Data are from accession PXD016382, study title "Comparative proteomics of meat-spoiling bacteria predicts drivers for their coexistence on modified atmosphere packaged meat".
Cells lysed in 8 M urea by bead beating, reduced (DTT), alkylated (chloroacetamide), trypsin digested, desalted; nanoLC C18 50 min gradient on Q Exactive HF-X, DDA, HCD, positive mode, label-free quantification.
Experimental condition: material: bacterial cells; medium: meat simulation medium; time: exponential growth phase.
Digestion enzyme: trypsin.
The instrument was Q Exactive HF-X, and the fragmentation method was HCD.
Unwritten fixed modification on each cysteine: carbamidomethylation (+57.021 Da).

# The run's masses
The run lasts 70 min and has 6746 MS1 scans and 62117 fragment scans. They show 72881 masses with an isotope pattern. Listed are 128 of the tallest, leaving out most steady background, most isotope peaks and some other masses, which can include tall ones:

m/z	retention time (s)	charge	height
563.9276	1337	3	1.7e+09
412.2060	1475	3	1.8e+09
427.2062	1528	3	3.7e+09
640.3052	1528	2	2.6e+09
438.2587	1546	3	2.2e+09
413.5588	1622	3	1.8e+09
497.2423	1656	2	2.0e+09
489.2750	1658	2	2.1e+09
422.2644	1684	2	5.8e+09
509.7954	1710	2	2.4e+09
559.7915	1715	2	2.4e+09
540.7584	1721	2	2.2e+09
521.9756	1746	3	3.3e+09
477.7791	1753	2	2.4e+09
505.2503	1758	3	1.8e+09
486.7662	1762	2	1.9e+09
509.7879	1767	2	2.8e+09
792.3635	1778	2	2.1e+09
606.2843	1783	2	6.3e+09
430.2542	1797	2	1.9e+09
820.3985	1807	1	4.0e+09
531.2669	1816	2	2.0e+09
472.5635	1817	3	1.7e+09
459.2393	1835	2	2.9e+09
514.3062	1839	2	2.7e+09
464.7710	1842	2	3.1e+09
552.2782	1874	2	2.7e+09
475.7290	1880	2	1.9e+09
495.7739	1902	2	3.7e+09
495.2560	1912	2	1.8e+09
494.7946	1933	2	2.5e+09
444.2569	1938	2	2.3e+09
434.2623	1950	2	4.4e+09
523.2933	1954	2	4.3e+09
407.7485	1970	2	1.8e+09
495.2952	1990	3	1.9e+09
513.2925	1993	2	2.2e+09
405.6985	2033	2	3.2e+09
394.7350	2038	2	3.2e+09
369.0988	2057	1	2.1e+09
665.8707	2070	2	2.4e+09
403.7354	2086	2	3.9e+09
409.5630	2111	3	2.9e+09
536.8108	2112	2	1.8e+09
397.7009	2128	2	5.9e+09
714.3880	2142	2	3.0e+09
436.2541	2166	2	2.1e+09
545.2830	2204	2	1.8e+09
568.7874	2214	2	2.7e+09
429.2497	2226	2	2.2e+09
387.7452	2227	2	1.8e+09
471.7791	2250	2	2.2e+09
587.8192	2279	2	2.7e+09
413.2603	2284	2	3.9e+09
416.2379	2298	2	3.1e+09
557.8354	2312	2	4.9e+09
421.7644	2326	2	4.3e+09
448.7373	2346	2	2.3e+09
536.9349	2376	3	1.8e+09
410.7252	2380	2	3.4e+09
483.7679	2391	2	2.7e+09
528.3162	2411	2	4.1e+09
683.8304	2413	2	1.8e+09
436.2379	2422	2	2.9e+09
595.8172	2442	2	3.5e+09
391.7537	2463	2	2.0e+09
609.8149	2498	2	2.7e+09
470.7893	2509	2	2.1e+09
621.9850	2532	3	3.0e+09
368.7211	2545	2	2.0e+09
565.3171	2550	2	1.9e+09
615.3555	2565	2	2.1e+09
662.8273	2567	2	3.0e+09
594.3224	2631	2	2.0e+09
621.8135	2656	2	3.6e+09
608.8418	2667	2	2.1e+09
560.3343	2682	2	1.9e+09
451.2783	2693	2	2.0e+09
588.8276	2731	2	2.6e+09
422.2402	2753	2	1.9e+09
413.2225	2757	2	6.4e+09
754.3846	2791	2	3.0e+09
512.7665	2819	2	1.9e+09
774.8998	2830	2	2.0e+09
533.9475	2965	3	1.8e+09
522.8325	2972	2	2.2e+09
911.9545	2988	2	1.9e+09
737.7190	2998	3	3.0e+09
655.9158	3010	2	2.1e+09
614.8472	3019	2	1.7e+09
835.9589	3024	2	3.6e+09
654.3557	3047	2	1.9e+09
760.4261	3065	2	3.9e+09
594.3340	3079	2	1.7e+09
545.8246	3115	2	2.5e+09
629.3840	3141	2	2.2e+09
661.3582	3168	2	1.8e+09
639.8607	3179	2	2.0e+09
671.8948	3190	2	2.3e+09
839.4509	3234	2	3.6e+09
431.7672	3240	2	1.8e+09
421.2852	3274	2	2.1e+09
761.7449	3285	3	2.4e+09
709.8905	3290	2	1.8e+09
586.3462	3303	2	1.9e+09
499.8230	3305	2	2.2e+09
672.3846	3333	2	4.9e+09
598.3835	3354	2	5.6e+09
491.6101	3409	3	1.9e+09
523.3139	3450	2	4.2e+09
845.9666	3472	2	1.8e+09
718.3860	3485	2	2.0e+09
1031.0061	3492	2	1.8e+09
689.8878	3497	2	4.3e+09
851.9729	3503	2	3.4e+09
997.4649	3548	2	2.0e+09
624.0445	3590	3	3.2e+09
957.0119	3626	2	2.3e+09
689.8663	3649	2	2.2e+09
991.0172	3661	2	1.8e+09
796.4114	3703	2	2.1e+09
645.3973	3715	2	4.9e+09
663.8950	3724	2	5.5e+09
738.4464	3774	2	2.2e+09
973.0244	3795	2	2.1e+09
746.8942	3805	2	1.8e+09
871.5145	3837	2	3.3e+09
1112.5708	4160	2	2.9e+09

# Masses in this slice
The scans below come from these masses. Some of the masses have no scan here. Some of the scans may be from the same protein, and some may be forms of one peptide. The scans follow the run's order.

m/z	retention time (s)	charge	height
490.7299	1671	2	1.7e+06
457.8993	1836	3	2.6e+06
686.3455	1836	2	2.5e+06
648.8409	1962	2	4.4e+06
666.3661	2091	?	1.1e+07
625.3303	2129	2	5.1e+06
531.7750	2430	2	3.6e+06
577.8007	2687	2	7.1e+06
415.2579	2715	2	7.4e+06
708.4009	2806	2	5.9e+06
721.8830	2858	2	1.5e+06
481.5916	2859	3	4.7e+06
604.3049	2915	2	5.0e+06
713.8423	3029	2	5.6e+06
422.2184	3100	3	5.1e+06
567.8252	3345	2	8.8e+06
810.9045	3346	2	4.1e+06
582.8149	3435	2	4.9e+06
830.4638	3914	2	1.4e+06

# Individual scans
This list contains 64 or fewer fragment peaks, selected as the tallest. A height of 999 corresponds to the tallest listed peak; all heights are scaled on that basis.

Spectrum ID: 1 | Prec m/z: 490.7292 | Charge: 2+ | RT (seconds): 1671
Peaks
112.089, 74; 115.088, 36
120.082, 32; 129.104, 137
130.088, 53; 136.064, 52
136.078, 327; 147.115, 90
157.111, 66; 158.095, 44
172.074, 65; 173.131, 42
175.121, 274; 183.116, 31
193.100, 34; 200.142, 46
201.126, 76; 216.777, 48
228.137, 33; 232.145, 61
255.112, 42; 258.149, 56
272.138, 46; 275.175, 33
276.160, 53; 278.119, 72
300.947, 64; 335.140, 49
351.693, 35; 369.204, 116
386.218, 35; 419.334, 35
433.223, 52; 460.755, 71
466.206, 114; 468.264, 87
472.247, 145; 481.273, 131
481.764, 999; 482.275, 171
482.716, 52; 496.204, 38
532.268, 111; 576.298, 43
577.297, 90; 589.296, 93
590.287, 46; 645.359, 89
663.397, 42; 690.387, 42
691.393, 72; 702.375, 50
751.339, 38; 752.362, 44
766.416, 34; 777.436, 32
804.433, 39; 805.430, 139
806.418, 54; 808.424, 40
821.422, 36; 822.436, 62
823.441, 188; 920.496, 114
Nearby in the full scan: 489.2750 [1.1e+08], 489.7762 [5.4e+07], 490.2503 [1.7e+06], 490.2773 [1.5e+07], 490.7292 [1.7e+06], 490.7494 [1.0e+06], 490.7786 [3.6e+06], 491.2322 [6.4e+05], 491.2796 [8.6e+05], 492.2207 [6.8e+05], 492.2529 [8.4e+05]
Sequence: unassigned

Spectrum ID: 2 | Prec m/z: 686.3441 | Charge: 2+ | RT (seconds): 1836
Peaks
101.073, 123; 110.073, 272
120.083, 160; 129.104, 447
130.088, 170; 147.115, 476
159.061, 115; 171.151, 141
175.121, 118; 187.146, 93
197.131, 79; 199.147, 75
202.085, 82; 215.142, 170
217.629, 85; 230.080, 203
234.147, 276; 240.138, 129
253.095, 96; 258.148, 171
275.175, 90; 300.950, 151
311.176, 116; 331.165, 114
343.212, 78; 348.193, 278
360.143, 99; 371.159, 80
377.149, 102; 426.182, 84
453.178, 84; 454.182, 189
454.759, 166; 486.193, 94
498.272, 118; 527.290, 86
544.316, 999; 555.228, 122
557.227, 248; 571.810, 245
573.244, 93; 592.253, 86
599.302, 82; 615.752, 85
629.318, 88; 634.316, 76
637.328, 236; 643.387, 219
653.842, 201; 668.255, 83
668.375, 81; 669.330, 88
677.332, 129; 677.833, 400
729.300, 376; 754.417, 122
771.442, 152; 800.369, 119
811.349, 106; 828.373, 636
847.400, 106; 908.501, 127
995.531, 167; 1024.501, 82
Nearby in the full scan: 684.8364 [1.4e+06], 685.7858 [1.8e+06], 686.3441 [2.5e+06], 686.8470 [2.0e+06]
Sequence: NDFSHQVPVNSK
Certainty: confident
Source protein: histidine kinase (CKN69_10500, A0A7Z8G4S0)
Annotated peaks: 101.073 = Q immonium, 110.073 = H immonium, 120.083 = F immonium, 129.104 = y1-H2O, 130.088 = y1-NH3, 147.115 = y1, 197.131 = internal VP, 202.085 = a2, 230.080 = b2, 234.147 = y2, 311.176 = internal PVN, 331.165 = y3-NH3, 348.193 = y3, 377.149 = b3, 454.759 = y8 2+, 498.272 = y9 2+, 527.290 = y5-NH3, 544.316 = y5, 571.810 = y10 2+, 629.318 = y11 2+, 643.387 = y6, 677.332 = precursor-H2O 2+, 677.833 = precursor-NH3 2+, 729.300 = b6, 754.417 = y7-NH3, 771.442 = y7, 811.349 = b7-NH3, 828.373 = b7, 908.501 = y8, 995.531 = y9, 1024.501 = b9

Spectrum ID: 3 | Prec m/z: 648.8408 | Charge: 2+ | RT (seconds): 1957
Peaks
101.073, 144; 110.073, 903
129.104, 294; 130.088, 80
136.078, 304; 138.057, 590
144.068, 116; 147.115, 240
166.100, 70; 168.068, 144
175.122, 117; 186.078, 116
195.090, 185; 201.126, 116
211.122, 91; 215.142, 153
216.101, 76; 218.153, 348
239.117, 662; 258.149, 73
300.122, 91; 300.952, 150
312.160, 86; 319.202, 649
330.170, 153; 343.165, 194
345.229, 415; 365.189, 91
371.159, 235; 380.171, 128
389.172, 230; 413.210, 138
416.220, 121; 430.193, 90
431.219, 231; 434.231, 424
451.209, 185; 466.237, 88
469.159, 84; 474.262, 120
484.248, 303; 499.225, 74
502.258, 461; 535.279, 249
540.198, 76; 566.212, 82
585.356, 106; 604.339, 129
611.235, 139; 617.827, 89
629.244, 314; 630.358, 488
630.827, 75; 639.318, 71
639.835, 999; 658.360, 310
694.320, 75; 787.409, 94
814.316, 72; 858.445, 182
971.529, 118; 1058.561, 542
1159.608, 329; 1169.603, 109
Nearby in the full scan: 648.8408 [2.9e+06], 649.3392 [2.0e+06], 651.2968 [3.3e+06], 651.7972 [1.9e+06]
Sequence: HTSLAEPTDGIR
Certainty: confident
Source protein: histidine kinase (CKN69_10500, A0A7Z8G4S0)
Annotated peaks: 110.073 = H immonium, 175.122 = y1, 211.122 = a2, 239.117 = b2, 345.229 = y3, 371.159 = internal PTDG, 484.248 = internal PTDGI, 639.318 = b6, 639.835 = precursor-H2O 2+, 658.360 = y6, 787.409 = y7, 858.445 = y8, 971.529 = y9, 1058.561 = y10, 1159.608 = y11

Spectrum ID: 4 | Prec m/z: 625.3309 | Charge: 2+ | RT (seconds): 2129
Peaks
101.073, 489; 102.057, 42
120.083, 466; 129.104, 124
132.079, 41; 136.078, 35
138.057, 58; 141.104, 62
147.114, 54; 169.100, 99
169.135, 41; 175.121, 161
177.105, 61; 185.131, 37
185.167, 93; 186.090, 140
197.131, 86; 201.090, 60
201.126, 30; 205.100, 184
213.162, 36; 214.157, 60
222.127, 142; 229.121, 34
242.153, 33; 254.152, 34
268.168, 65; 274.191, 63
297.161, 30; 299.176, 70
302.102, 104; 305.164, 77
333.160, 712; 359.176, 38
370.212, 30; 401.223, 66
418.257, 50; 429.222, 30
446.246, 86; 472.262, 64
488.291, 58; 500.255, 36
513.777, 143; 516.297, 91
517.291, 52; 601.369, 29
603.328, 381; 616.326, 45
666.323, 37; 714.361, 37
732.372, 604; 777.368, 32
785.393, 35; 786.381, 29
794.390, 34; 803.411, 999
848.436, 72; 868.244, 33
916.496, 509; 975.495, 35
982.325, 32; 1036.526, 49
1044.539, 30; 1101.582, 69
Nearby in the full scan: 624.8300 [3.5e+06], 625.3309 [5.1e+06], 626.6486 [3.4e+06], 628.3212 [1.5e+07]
Sequence: FGQLAESNQVR isolated at M+1
Certainty: confident
Source protein: histidine kinase (CKN69_10500, A0A7Z8G4S0)
Annotated peaks: 101.073 = Q immonium, 102.057 = E immonium, 120.083 = F immonium, 175.121 = y1, 177.105 = a2, 185.131 = internal LA, 186.090 = internal GQ, 201.090 = internal AE, 205.100 = b2, 214.157 = internal QL-CO, 242.153 = internal QL, 274.191 = y2, 299.176 = internal GQL, 305.164 = a3, 333.160 = b3, 370.212 = internal GQLA, 429.222 = b4-NH3, 446.246 = b4, 500.255 = b5-NH3, 513.777 = y9-H2O 2+, 516.297 = y4, 603.328 = y5, 714.361 = y6-H2O, 732.372 = y6, 785.393 = y7-H2O, 786.381 = y7-NH3, 803.411 = y7, 916.496 = y8, 1101.582 = y10

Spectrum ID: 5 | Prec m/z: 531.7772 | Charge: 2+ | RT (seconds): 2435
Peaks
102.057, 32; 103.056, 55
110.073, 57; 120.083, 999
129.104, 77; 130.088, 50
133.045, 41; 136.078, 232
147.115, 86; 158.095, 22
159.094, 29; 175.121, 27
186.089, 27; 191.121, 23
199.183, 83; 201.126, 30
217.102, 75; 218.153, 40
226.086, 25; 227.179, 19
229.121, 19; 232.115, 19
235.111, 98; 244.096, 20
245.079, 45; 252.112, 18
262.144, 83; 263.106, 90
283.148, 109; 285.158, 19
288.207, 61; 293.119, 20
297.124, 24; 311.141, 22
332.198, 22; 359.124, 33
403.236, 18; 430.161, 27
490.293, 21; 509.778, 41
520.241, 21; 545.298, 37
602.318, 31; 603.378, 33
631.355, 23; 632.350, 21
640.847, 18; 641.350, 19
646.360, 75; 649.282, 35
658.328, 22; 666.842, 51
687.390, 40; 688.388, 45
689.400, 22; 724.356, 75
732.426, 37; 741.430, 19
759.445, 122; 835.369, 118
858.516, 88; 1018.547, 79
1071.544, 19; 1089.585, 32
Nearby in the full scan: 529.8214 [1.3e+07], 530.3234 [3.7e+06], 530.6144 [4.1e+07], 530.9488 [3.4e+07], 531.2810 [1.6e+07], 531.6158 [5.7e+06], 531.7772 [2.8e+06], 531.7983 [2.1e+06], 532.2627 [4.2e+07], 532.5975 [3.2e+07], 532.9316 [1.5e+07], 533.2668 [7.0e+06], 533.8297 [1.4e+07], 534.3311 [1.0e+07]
Sequence: IIWEESER isolated at M+1
Certainty: likely
Source protein: histidine kinase (CKN69_10500, A0A7Z8G4S0), if the peptide is right
Annotated peaks: 102.057 = E immonium, 158.095 = y1-NH3, 159.094 = W immonium, 175.121 = y1, 199.183 = a2, 227.179 = b2, 252.112 = y4-NH3 2+, 520.241 = y4, 649.282 = y5, 835.369 = y6

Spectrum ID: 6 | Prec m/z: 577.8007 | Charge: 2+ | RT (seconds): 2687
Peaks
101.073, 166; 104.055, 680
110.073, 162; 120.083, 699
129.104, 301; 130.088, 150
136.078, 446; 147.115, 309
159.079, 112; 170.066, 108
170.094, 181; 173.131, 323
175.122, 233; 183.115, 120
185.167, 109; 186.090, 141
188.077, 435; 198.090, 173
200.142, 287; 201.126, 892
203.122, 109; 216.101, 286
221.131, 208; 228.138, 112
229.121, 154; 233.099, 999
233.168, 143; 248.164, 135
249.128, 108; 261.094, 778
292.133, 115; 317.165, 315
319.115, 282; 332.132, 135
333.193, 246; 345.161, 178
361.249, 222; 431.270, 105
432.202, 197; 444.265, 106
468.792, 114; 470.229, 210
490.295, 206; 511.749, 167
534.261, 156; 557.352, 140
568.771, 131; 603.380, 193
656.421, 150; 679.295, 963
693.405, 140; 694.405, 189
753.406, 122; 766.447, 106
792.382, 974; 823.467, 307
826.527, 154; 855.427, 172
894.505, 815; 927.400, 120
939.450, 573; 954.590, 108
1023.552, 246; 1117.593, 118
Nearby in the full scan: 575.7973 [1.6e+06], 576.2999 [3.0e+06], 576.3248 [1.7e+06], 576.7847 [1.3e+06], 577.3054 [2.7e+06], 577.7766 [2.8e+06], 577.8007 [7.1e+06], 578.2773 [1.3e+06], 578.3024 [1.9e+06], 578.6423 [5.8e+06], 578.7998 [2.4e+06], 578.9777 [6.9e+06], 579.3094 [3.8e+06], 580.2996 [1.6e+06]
Sequence: MEAGYIELTK
Certainty: confident
Source protein: histidine kinase (CKN69_10500, A0A7Z8G4S0)
Annotated peaks: 104.055 = M immonium, 129.104 = y1-H2O, 130.088 = y1-NH3, 136.078 = Y immonium, 147.115 = y1, 233.099 = a2, 248.164 = y2, 261.094 = b2, 292.133 = internal AGY, 332.132 = b3, 361.249 = y3, 490.295 = y4, 603.380 = y5, 766.447 = y6, 823.467 = y7, 894.505 = y8, 1023.552 = y9

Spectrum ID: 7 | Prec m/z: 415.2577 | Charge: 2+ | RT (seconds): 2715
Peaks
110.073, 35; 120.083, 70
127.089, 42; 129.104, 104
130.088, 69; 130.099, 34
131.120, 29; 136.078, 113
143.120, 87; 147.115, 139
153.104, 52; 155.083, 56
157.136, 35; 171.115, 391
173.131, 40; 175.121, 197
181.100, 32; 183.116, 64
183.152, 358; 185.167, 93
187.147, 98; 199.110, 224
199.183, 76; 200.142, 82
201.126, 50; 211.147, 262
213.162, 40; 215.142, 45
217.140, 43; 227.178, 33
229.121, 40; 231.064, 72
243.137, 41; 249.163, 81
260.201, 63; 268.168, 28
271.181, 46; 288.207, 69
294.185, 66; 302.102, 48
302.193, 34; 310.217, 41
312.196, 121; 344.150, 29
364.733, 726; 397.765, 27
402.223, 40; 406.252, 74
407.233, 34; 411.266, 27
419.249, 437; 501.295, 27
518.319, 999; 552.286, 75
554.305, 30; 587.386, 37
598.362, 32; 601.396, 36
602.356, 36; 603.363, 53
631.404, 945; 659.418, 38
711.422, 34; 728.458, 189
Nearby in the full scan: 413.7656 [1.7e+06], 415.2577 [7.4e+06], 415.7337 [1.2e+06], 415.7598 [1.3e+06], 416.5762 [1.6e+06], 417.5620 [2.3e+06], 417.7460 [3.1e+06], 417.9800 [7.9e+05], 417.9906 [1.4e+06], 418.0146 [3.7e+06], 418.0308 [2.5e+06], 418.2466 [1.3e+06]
Sequence: TPLVMIR
Certainty: confident
Source protein: histidine kinase (CKN69_10500, A0A7Z8G4S0)
Annotated peaks: 171.115 = a2, 175.121 = y1, 181.100 = b2-H2O, 183.152 = internal PL-CO, 185.167 = internal LV-CO, 199.110 = b2, 211.147 = internal PL, 213.162 = internal LV, 271.181 = y2-NH3, 288.207 = y2, 294.185 = b3-H2O, 310.217 = internal PLV, 312.196 = b3, 364.733 = y6 2+, 402.223 = y3-NH3, 406.252 = precursor-H2O 2+, 411.266 = b4, 419.249 = y3, 501.295 = y4-NH3, 518.319 = y4, 631.404 = y5, 728.458 = y6

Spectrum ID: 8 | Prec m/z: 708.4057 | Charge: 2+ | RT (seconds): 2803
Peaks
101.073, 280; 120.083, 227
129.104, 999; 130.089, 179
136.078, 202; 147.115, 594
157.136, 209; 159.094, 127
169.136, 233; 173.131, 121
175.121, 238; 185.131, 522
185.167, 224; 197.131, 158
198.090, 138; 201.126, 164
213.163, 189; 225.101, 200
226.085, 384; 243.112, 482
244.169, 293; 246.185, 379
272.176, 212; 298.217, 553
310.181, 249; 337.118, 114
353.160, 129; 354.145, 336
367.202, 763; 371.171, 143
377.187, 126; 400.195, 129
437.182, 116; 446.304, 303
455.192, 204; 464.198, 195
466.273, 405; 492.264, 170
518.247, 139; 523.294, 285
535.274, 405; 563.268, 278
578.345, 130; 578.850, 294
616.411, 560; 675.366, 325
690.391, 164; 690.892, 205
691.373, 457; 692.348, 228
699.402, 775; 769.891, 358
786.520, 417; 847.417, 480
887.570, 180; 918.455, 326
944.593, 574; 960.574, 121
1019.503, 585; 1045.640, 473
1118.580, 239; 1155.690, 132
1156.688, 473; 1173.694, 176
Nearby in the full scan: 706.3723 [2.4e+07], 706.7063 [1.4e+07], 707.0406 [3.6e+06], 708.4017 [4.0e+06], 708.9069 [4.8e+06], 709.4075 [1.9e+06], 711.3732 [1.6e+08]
Sequence: QNQTGTGIGLSIVK
Certainty: confident
Source protein: histidine kinase (CKN69_10500, A0A7Z8G4S0)
Annotated peaks: 101.073 = a1, 129.104 = y1-H2O, 130.089 = y1-NH3, 147.115 = y1, 225.101 = b2-H2O, 226.085 = b2-NH3, 243.112 = b2, 246.185 = y2, 353.160 = b3-H2O, 354.145 = b3-NH3, 371.171 = b3, 446.304 = y4, 455.192 = b4-NH3, 578.345 = y12-H2O 2+, 616.411 = y6, 699.402 = precursor-H2O 2+, 786.520 = y8, 887.570 = y9, 944.593 = y10, 1045.640 = y11, 1155.690 = y12-H2O, 1173.694 = y12

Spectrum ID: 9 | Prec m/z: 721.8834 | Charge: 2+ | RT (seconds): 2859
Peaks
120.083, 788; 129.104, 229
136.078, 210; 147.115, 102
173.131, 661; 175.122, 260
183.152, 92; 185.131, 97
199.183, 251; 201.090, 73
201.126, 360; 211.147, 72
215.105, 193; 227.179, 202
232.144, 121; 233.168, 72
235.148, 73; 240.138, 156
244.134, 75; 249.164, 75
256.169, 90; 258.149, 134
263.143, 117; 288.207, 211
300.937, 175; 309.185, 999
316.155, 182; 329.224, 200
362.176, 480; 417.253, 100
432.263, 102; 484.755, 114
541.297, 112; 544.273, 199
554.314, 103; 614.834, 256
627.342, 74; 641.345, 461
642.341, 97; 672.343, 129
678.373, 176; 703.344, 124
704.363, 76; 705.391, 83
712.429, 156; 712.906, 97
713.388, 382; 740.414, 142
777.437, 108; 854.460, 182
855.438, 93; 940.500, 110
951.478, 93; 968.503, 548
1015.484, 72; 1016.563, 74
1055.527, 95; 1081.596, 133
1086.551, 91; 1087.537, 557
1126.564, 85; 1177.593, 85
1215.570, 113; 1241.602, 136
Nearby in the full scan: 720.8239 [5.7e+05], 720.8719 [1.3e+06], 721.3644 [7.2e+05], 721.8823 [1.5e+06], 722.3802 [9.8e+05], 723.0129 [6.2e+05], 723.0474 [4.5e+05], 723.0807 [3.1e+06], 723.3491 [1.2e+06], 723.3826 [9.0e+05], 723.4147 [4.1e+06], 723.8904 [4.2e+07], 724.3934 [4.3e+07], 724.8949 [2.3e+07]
Sequence: VDFINNVSHELR
Certainty: confident
Source protein: histidine kinase (CKN69_10500, A0A7Z8G4S0)
Annotated peaks: 120.083 = F immonium, 175.122 = y1, 215.105 = b2, 288.207 = y2, 362.176 = b3, 417.253 = y3, 484.755 = y8 2+, 541.297 = y9 2+, 554.314 = y4, 614.834 = y10 2+, 641.345 = y5, 672.343 = y11 2+, 703.344 = b6, 740.414 = y6, 854.460 = y7, 951.478 = y8-NH3, 968.503 = y8, 1081.596 = y9
Another precursor seems to contribute: SIDADYVM(ox)VTVGR, charge 2, m/z 721.36; its peaks: 201.126 = b2, 232.144 = y2, 316.155 = b3, 432.263 = y4, 678.373 = y6, 777.437 = y7, 940.500 = y8, 1055.527 = y9, 1126.564 = y10, 1241.602 = y11

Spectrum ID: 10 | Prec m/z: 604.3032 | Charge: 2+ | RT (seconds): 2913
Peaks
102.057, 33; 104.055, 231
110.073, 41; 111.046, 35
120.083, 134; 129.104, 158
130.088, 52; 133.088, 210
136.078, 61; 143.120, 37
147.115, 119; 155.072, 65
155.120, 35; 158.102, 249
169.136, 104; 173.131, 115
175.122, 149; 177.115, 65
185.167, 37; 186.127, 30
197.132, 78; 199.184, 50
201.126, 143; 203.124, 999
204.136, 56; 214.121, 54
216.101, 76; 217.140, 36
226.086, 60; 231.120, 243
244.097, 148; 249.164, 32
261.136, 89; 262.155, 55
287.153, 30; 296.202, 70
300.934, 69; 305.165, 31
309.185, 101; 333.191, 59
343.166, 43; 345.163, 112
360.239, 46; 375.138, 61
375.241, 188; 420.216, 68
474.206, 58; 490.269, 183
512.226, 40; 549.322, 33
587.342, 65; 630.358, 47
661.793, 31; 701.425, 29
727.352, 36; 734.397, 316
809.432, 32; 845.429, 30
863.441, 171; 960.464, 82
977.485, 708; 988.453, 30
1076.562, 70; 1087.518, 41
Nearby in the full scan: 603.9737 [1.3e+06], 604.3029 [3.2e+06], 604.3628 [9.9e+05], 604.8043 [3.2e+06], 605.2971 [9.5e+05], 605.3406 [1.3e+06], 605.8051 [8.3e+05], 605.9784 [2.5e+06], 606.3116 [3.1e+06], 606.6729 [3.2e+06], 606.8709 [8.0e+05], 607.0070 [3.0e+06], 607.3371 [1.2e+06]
Sequence: MVNEMLDLSR
Certainty: confident
Source protein: histidine kinase (CKN69_10500, A0A7Z8G4S0)
Annotated peaks: 102.057 = E immonium, 104.055 = M immonium, 173.131 = internal LS-CO, 175.122 = y1, 186.127 = internal VN-CO, 201.126 = internal LS, 203.124 = a2, 214.121 = internal VN, 216.101 = internal NE-CO, 226.086 = internal NE-H2O, 231.120 = b2, 244.097 = internal NE, 262.155 = y2, 343.166 = internal VNE, 345.163 = b3, 375.138 = internal NEM, 375.241 = y3, 474.206 = b4, 490.269 = y4, 734.397 = y6, 845.429 = y7-H2O, 863.441 = y7, 960.464 = y8-NH3, 977.485 = y8, 1076.562 = y9

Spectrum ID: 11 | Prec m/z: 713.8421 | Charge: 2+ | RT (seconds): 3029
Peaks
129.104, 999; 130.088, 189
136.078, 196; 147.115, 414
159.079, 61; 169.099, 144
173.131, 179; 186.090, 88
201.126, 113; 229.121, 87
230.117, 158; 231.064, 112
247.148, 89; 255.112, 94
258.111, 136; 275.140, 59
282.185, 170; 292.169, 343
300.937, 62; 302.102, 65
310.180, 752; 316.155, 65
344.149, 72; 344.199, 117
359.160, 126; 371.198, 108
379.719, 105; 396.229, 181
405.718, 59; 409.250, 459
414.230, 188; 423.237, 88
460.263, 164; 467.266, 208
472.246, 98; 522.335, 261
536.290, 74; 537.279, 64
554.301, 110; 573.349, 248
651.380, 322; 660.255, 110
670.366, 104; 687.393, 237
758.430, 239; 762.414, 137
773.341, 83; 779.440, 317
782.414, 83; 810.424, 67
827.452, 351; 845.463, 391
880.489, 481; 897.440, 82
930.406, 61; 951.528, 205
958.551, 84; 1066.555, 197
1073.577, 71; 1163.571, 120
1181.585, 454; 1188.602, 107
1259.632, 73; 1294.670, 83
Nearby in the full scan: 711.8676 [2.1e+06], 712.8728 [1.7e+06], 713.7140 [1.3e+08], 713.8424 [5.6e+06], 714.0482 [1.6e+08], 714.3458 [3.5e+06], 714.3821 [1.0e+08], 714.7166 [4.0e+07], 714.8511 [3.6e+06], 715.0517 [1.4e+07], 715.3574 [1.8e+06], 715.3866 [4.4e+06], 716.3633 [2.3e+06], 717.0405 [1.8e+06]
Sequence: no peptide assigned

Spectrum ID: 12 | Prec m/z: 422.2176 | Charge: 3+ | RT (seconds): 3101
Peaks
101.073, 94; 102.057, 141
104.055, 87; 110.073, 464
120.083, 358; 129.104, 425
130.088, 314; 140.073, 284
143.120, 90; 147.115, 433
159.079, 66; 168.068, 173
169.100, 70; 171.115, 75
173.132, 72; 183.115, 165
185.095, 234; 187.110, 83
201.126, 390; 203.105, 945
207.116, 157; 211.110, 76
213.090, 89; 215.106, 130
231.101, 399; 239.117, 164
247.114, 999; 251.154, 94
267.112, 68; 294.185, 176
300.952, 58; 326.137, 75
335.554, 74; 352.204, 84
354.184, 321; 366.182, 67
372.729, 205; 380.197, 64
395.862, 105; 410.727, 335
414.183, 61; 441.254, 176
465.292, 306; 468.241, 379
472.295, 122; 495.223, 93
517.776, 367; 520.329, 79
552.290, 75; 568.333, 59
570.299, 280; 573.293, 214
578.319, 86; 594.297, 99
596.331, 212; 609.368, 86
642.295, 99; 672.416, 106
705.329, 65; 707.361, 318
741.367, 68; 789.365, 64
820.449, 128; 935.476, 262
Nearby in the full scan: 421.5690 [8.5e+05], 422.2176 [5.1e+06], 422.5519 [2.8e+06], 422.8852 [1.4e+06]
Sequence: TEVDLHEFFK
Certainty: confident
Source protein: histidine kinase (CKN69_10500, A0A7Z8G4S0)
Annotated peaks: 102.057 = E immonium, 110.073 = H immonium, 120.083 = F immonium, 129.104 = y1-H2O, 130.088 = y1-NH3, 147.115 = y1, 187.110 = internal VD-CO, 203.105 = a2, 213.090 = b2-H2O, 215.106 = internal VD, 231.101 = b2, 239.117 = internal HE-CO, 251.154 = internal LH, 267.112 = internal HE, 294.185 = y2, 354.184 = y5 2+, 366.182 = internal DLH, 380.197 = internal LHE, 410.727 = y6 2+, 414.183 = internal HEF, 441.254 = y3, 468.241 = y7 2+, 495.223 = internal DLHE, 517.776 = y8 2+, 552.290 = y4-H2O, 570.299 = y4, 573.293 = y9-H2O 2+, 707.361 = y5, 820.449 = y6, 935.476 = y7

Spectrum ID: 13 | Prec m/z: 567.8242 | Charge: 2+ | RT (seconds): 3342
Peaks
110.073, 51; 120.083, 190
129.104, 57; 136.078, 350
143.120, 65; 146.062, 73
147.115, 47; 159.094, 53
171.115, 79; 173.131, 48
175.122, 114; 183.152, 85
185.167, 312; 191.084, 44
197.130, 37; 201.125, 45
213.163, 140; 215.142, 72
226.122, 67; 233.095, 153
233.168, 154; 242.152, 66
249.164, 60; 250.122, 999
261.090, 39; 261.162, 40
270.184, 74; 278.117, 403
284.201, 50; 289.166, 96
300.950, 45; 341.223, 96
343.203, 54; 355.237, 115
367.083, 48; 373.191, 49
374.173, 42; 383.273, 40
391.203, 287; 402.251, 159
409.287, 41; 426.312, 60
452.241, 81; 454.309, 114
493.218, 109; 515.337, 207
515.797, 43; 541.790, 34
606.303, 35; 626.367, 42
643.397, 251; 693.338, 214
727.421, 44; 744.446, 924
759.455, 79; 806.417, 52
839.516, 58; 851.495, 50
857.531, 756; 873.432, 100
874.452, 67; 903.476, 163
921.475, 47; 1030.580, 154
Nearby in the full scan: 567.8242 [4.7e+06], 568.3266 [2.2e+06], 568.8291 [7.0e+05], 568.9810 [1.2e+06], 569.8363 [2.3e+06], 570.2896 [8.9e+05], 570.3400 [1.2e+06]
Sequence: NYLTQLLNR
Certainty: confident
Source protein: histidine kinase (CKN69_10500, A0A7Z8G4S0)
Annotated peaks: 136.078 = Y immonium, 175.122 = y1, 197.130 = internal LT-H2O, 215.142 = internal LT, 242.152 = internal QL, 250.122 = a2, 261.090 = b2-NH3, 278.117 = b2, 289.166 = y2, 341.223 = internal LLN, 343.203 = internal LTQ, 355.237 = internal QLL, 373.191 = b3-H2O, 374.173 = b3-NH3, 391.203 = b3, 402.251 = y3, 515.337 = y4, 626.367 = y5-NH3, 643.397 = y5, 727.421 = y6-NH3, 744.446 = y6, 839.516 = y7-H2O, 857.531 = y7

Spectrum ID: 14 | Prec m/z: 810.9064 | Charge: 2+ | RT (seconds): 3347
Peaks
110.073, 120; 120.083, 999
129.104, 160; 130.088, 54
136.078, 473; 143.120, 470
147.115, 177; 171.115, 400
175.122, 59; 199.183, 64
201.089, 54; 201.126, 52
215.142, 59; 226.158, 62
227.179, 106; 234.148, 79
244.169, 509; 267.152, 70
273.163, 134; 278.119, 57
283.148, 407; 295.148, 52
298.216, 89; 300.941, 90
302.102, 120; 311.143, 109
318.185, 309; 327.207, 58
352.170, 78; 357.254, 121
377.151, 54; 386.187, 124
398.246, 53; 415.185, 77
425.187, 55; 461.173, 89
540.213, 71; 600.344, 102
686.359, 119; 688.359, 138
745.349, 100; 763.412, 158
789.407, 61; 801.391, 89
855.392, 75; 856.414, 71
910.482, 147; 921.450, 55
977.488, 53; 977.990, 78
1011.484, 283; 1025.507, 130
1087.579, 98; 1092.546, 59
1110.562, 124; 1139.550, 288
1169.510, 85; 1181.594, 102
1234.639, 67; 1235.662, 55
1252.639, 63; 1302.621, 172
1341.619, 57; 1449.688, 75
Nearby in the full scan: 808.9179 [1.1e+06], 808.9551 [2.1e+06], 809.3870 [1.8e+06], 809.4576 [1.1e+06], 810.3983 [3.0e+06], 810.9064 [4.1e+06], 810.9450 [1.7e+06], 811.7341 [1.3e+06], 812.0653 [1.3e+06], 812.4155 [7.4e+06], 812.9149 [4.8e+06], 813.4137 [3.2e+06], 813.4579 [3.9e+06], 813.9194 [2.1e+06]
Sequence: AVFYNDFYNELPK isolated at M+1
Certainty: confident
Source protein: histidine kinase (CKN69_10500, A0A7Z8G4S0)
Annotated peaks: 120.083 = F immonium, 129.104 = y1-H2O, 130.088 = y1-NH3, 136.078 = Y immonium, 143.120 = a2, 147.115 = y1, 171.115 = b2, 226.158 = y2-H2O, 244.169 = y2, 278.119 = internal YN, 283.148 = internal FY-CO, 311.143 = internal FY, 318.185 = b3, 357.254 = y3, 377.151 = internal NDF, 425.187 = internal FYN, 540.213 = internal FYND, 600.344 = y5, 763.412 = y6, 801.391 = precursor-H2O 2+, 910.482 = y7, 1025.507 = y8, 1139.550 = y9, 1302.621 = y10, 1449.688 = y11

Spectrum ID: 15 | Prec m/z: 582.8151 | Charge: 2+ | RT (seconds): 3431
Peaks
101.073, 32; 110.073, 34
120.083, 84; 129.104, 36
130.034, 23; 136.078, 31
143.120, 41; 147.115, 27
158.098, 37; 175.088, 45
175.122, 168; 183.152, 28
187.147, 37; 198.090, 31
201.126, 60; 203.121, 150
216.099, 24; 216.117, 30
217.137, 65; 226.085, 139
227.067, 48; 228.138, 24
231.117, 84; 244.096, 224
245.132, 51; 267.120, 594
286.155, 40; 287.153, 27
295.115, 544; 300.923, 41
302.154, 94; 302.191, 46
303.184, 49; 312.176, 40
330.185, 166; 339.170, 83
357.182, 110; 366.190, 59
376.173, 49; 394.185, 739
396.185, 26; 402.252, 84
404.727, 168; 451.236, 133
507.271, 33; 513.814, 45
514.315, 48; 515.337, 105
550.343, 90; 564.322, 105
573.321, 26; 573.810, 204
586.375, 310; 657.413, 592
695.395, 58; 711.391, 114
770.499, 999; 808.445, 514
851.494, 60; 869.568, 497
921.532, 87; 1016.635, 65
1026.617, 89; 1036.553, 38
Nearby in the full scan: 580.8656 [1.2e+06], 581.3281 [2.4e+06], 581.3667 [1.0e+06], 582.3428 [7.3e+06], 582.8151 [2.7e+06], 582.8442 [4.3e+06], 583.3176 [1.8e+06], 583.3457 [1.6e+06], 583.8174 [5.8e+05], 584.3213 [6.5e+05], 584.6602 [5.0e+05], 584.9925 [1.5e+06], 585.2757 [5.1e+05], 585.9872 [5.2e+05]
Sequence: QDLPFIFER
Certainty: confident
Source protein: histidine kinase (CKN69_10500, A0A7Z8G4S0)
Annotated peaks: 101.073 = a1, 120.083 = F immonium, 175.122 = y1, 216.099 = a2, 226.085 = b2-H2O, 227.067 = b2-NH3, 244.096 = b2, 286.155 = y2-H2O, 339.170 = b3-H2O, 357.182 = b3, 404.727 = y6 2+, 451.236 = y3, 564.322 = y4, 573.810 = precursor-H2O 2+, 711.391 = y5, 808.445 = y6, 921.532 = y7, 1036.553 = y8

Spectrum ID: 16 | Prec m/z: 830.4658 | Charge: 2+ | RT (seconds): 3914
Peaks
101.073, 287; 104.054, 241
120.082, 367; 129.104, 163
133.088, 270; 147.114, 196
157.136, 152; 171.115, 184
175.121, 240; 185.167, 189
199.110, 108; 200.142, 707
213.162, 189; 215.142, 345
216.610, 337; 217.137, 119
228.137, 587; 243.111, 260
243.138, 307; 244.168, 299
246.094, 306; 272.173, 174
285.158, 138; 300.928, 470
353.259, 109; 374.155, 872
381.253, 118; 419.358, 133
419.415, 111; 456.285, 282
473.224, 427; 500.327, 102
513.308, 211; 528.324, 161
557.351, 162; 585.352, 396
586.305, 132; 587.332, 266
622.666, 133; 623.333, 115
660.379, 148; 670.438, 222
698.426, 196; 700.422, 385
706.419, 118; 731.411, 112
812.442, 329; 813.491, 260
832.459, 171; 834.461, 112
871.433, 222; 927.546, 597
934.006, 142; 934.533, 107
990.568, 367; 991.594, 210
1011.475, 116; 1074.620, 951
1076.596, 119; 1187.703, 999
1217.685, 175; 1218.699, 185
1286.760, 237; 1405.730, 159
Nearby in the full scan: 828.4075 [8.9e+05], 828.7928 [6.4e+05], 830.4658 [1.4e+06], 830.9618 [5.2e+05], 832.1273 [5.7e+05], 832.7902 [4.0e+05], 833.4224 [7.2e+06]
Sequence: MNQVLFNLINNAIR
Certainty: confident
Source protein: histidine kinase (CKN69_10500, A0A7Z8G4S0)
Annotated peaks: 101.073 = Q immonium, 104.054 = M immonium, 120.082 = F immonium, 175.121 = y1, 246.094 = b2, 374.155 = b3, 473.224 = b4, 586.305 = b5, 587.332 = y5, 700.422 = y6, 813.491 = y7, 927.546 = y8, 1074.620 = y9, 1187.703 = y10, 1286.760 = y11

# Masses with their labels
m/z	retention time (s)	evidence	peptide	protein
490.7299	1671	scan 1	not assigned	-
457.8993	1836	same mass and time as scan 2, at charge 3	NDFSHQVPVNSK	histidine kinase (A0A7Z8G4S0)
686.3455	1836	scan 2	NDFSHQVPVNSK	histidine kinase (A0A7Z8G4S0)
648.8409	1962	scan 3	HTSLAEPTDGIR	histidine kinase (A0A7Z8G4S0)
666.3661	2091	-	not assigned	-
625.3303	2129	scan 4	FGQLAESNQVR isolated at M+1	histidine kinase (A0A7Z8G4S0)
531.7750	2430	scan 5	IIWEESER isolated at M+1 (uncertain)	histidine kinase (A0A7Z8G4S0), if the peptide is right
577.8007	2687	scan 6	MEAGYIELTK	histidine kinase (A0A7Z8G4S0)
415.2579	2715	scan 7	TPLVMIR	histidine kinase (A0A7Z8G4S0)
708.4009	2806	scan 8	QNQTGTGIGLSIVK	histidine kinase (A0A7Z8G4S0)
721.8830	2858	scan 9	VDFINNVSHELR	histidine kinase (A0A7Z8G4S0)
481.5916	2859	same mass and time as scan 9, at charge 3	VDFINNVSHELR	histidine kinase (A0A7Z8G4S0)
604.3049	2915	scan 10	MVNEMLDLSR	histidine kinase (A0A7Z8G4S0)
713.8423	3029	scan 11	not assigned	-
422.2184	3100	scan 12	TEVDLHEFFK	histidine kinase (A0A7Z8G4S0)
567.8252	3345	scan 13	NYLTQLLNR	histidine kinase (A0A7Z8G4S0)
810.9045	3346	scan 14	AVFYNDFYNELPK isolated at M+1	histidine kinase (A0A7Z8G4S0)
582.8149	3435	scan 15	QDLPFIFER	histidine kinase (A0A7Z8G4S0)
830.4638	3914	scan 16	MNQVLFNLINNAIR	histidine kinase (A0A7Z8G4S0)

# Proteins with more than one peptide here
- Scans 2, 3, 4, 6, 7, 8, 9, 10, 12, 13, 14, 15 and 16: 13 peptides of histidine kinase (CKN69_10500, A0A7Z8G4S0). These scans cover residues 89-110, 214-225, 367-385, 419-448, 454-464, 483-508, 537-545 and 558-571 of its 607 residues. Scan 5 may belong here too.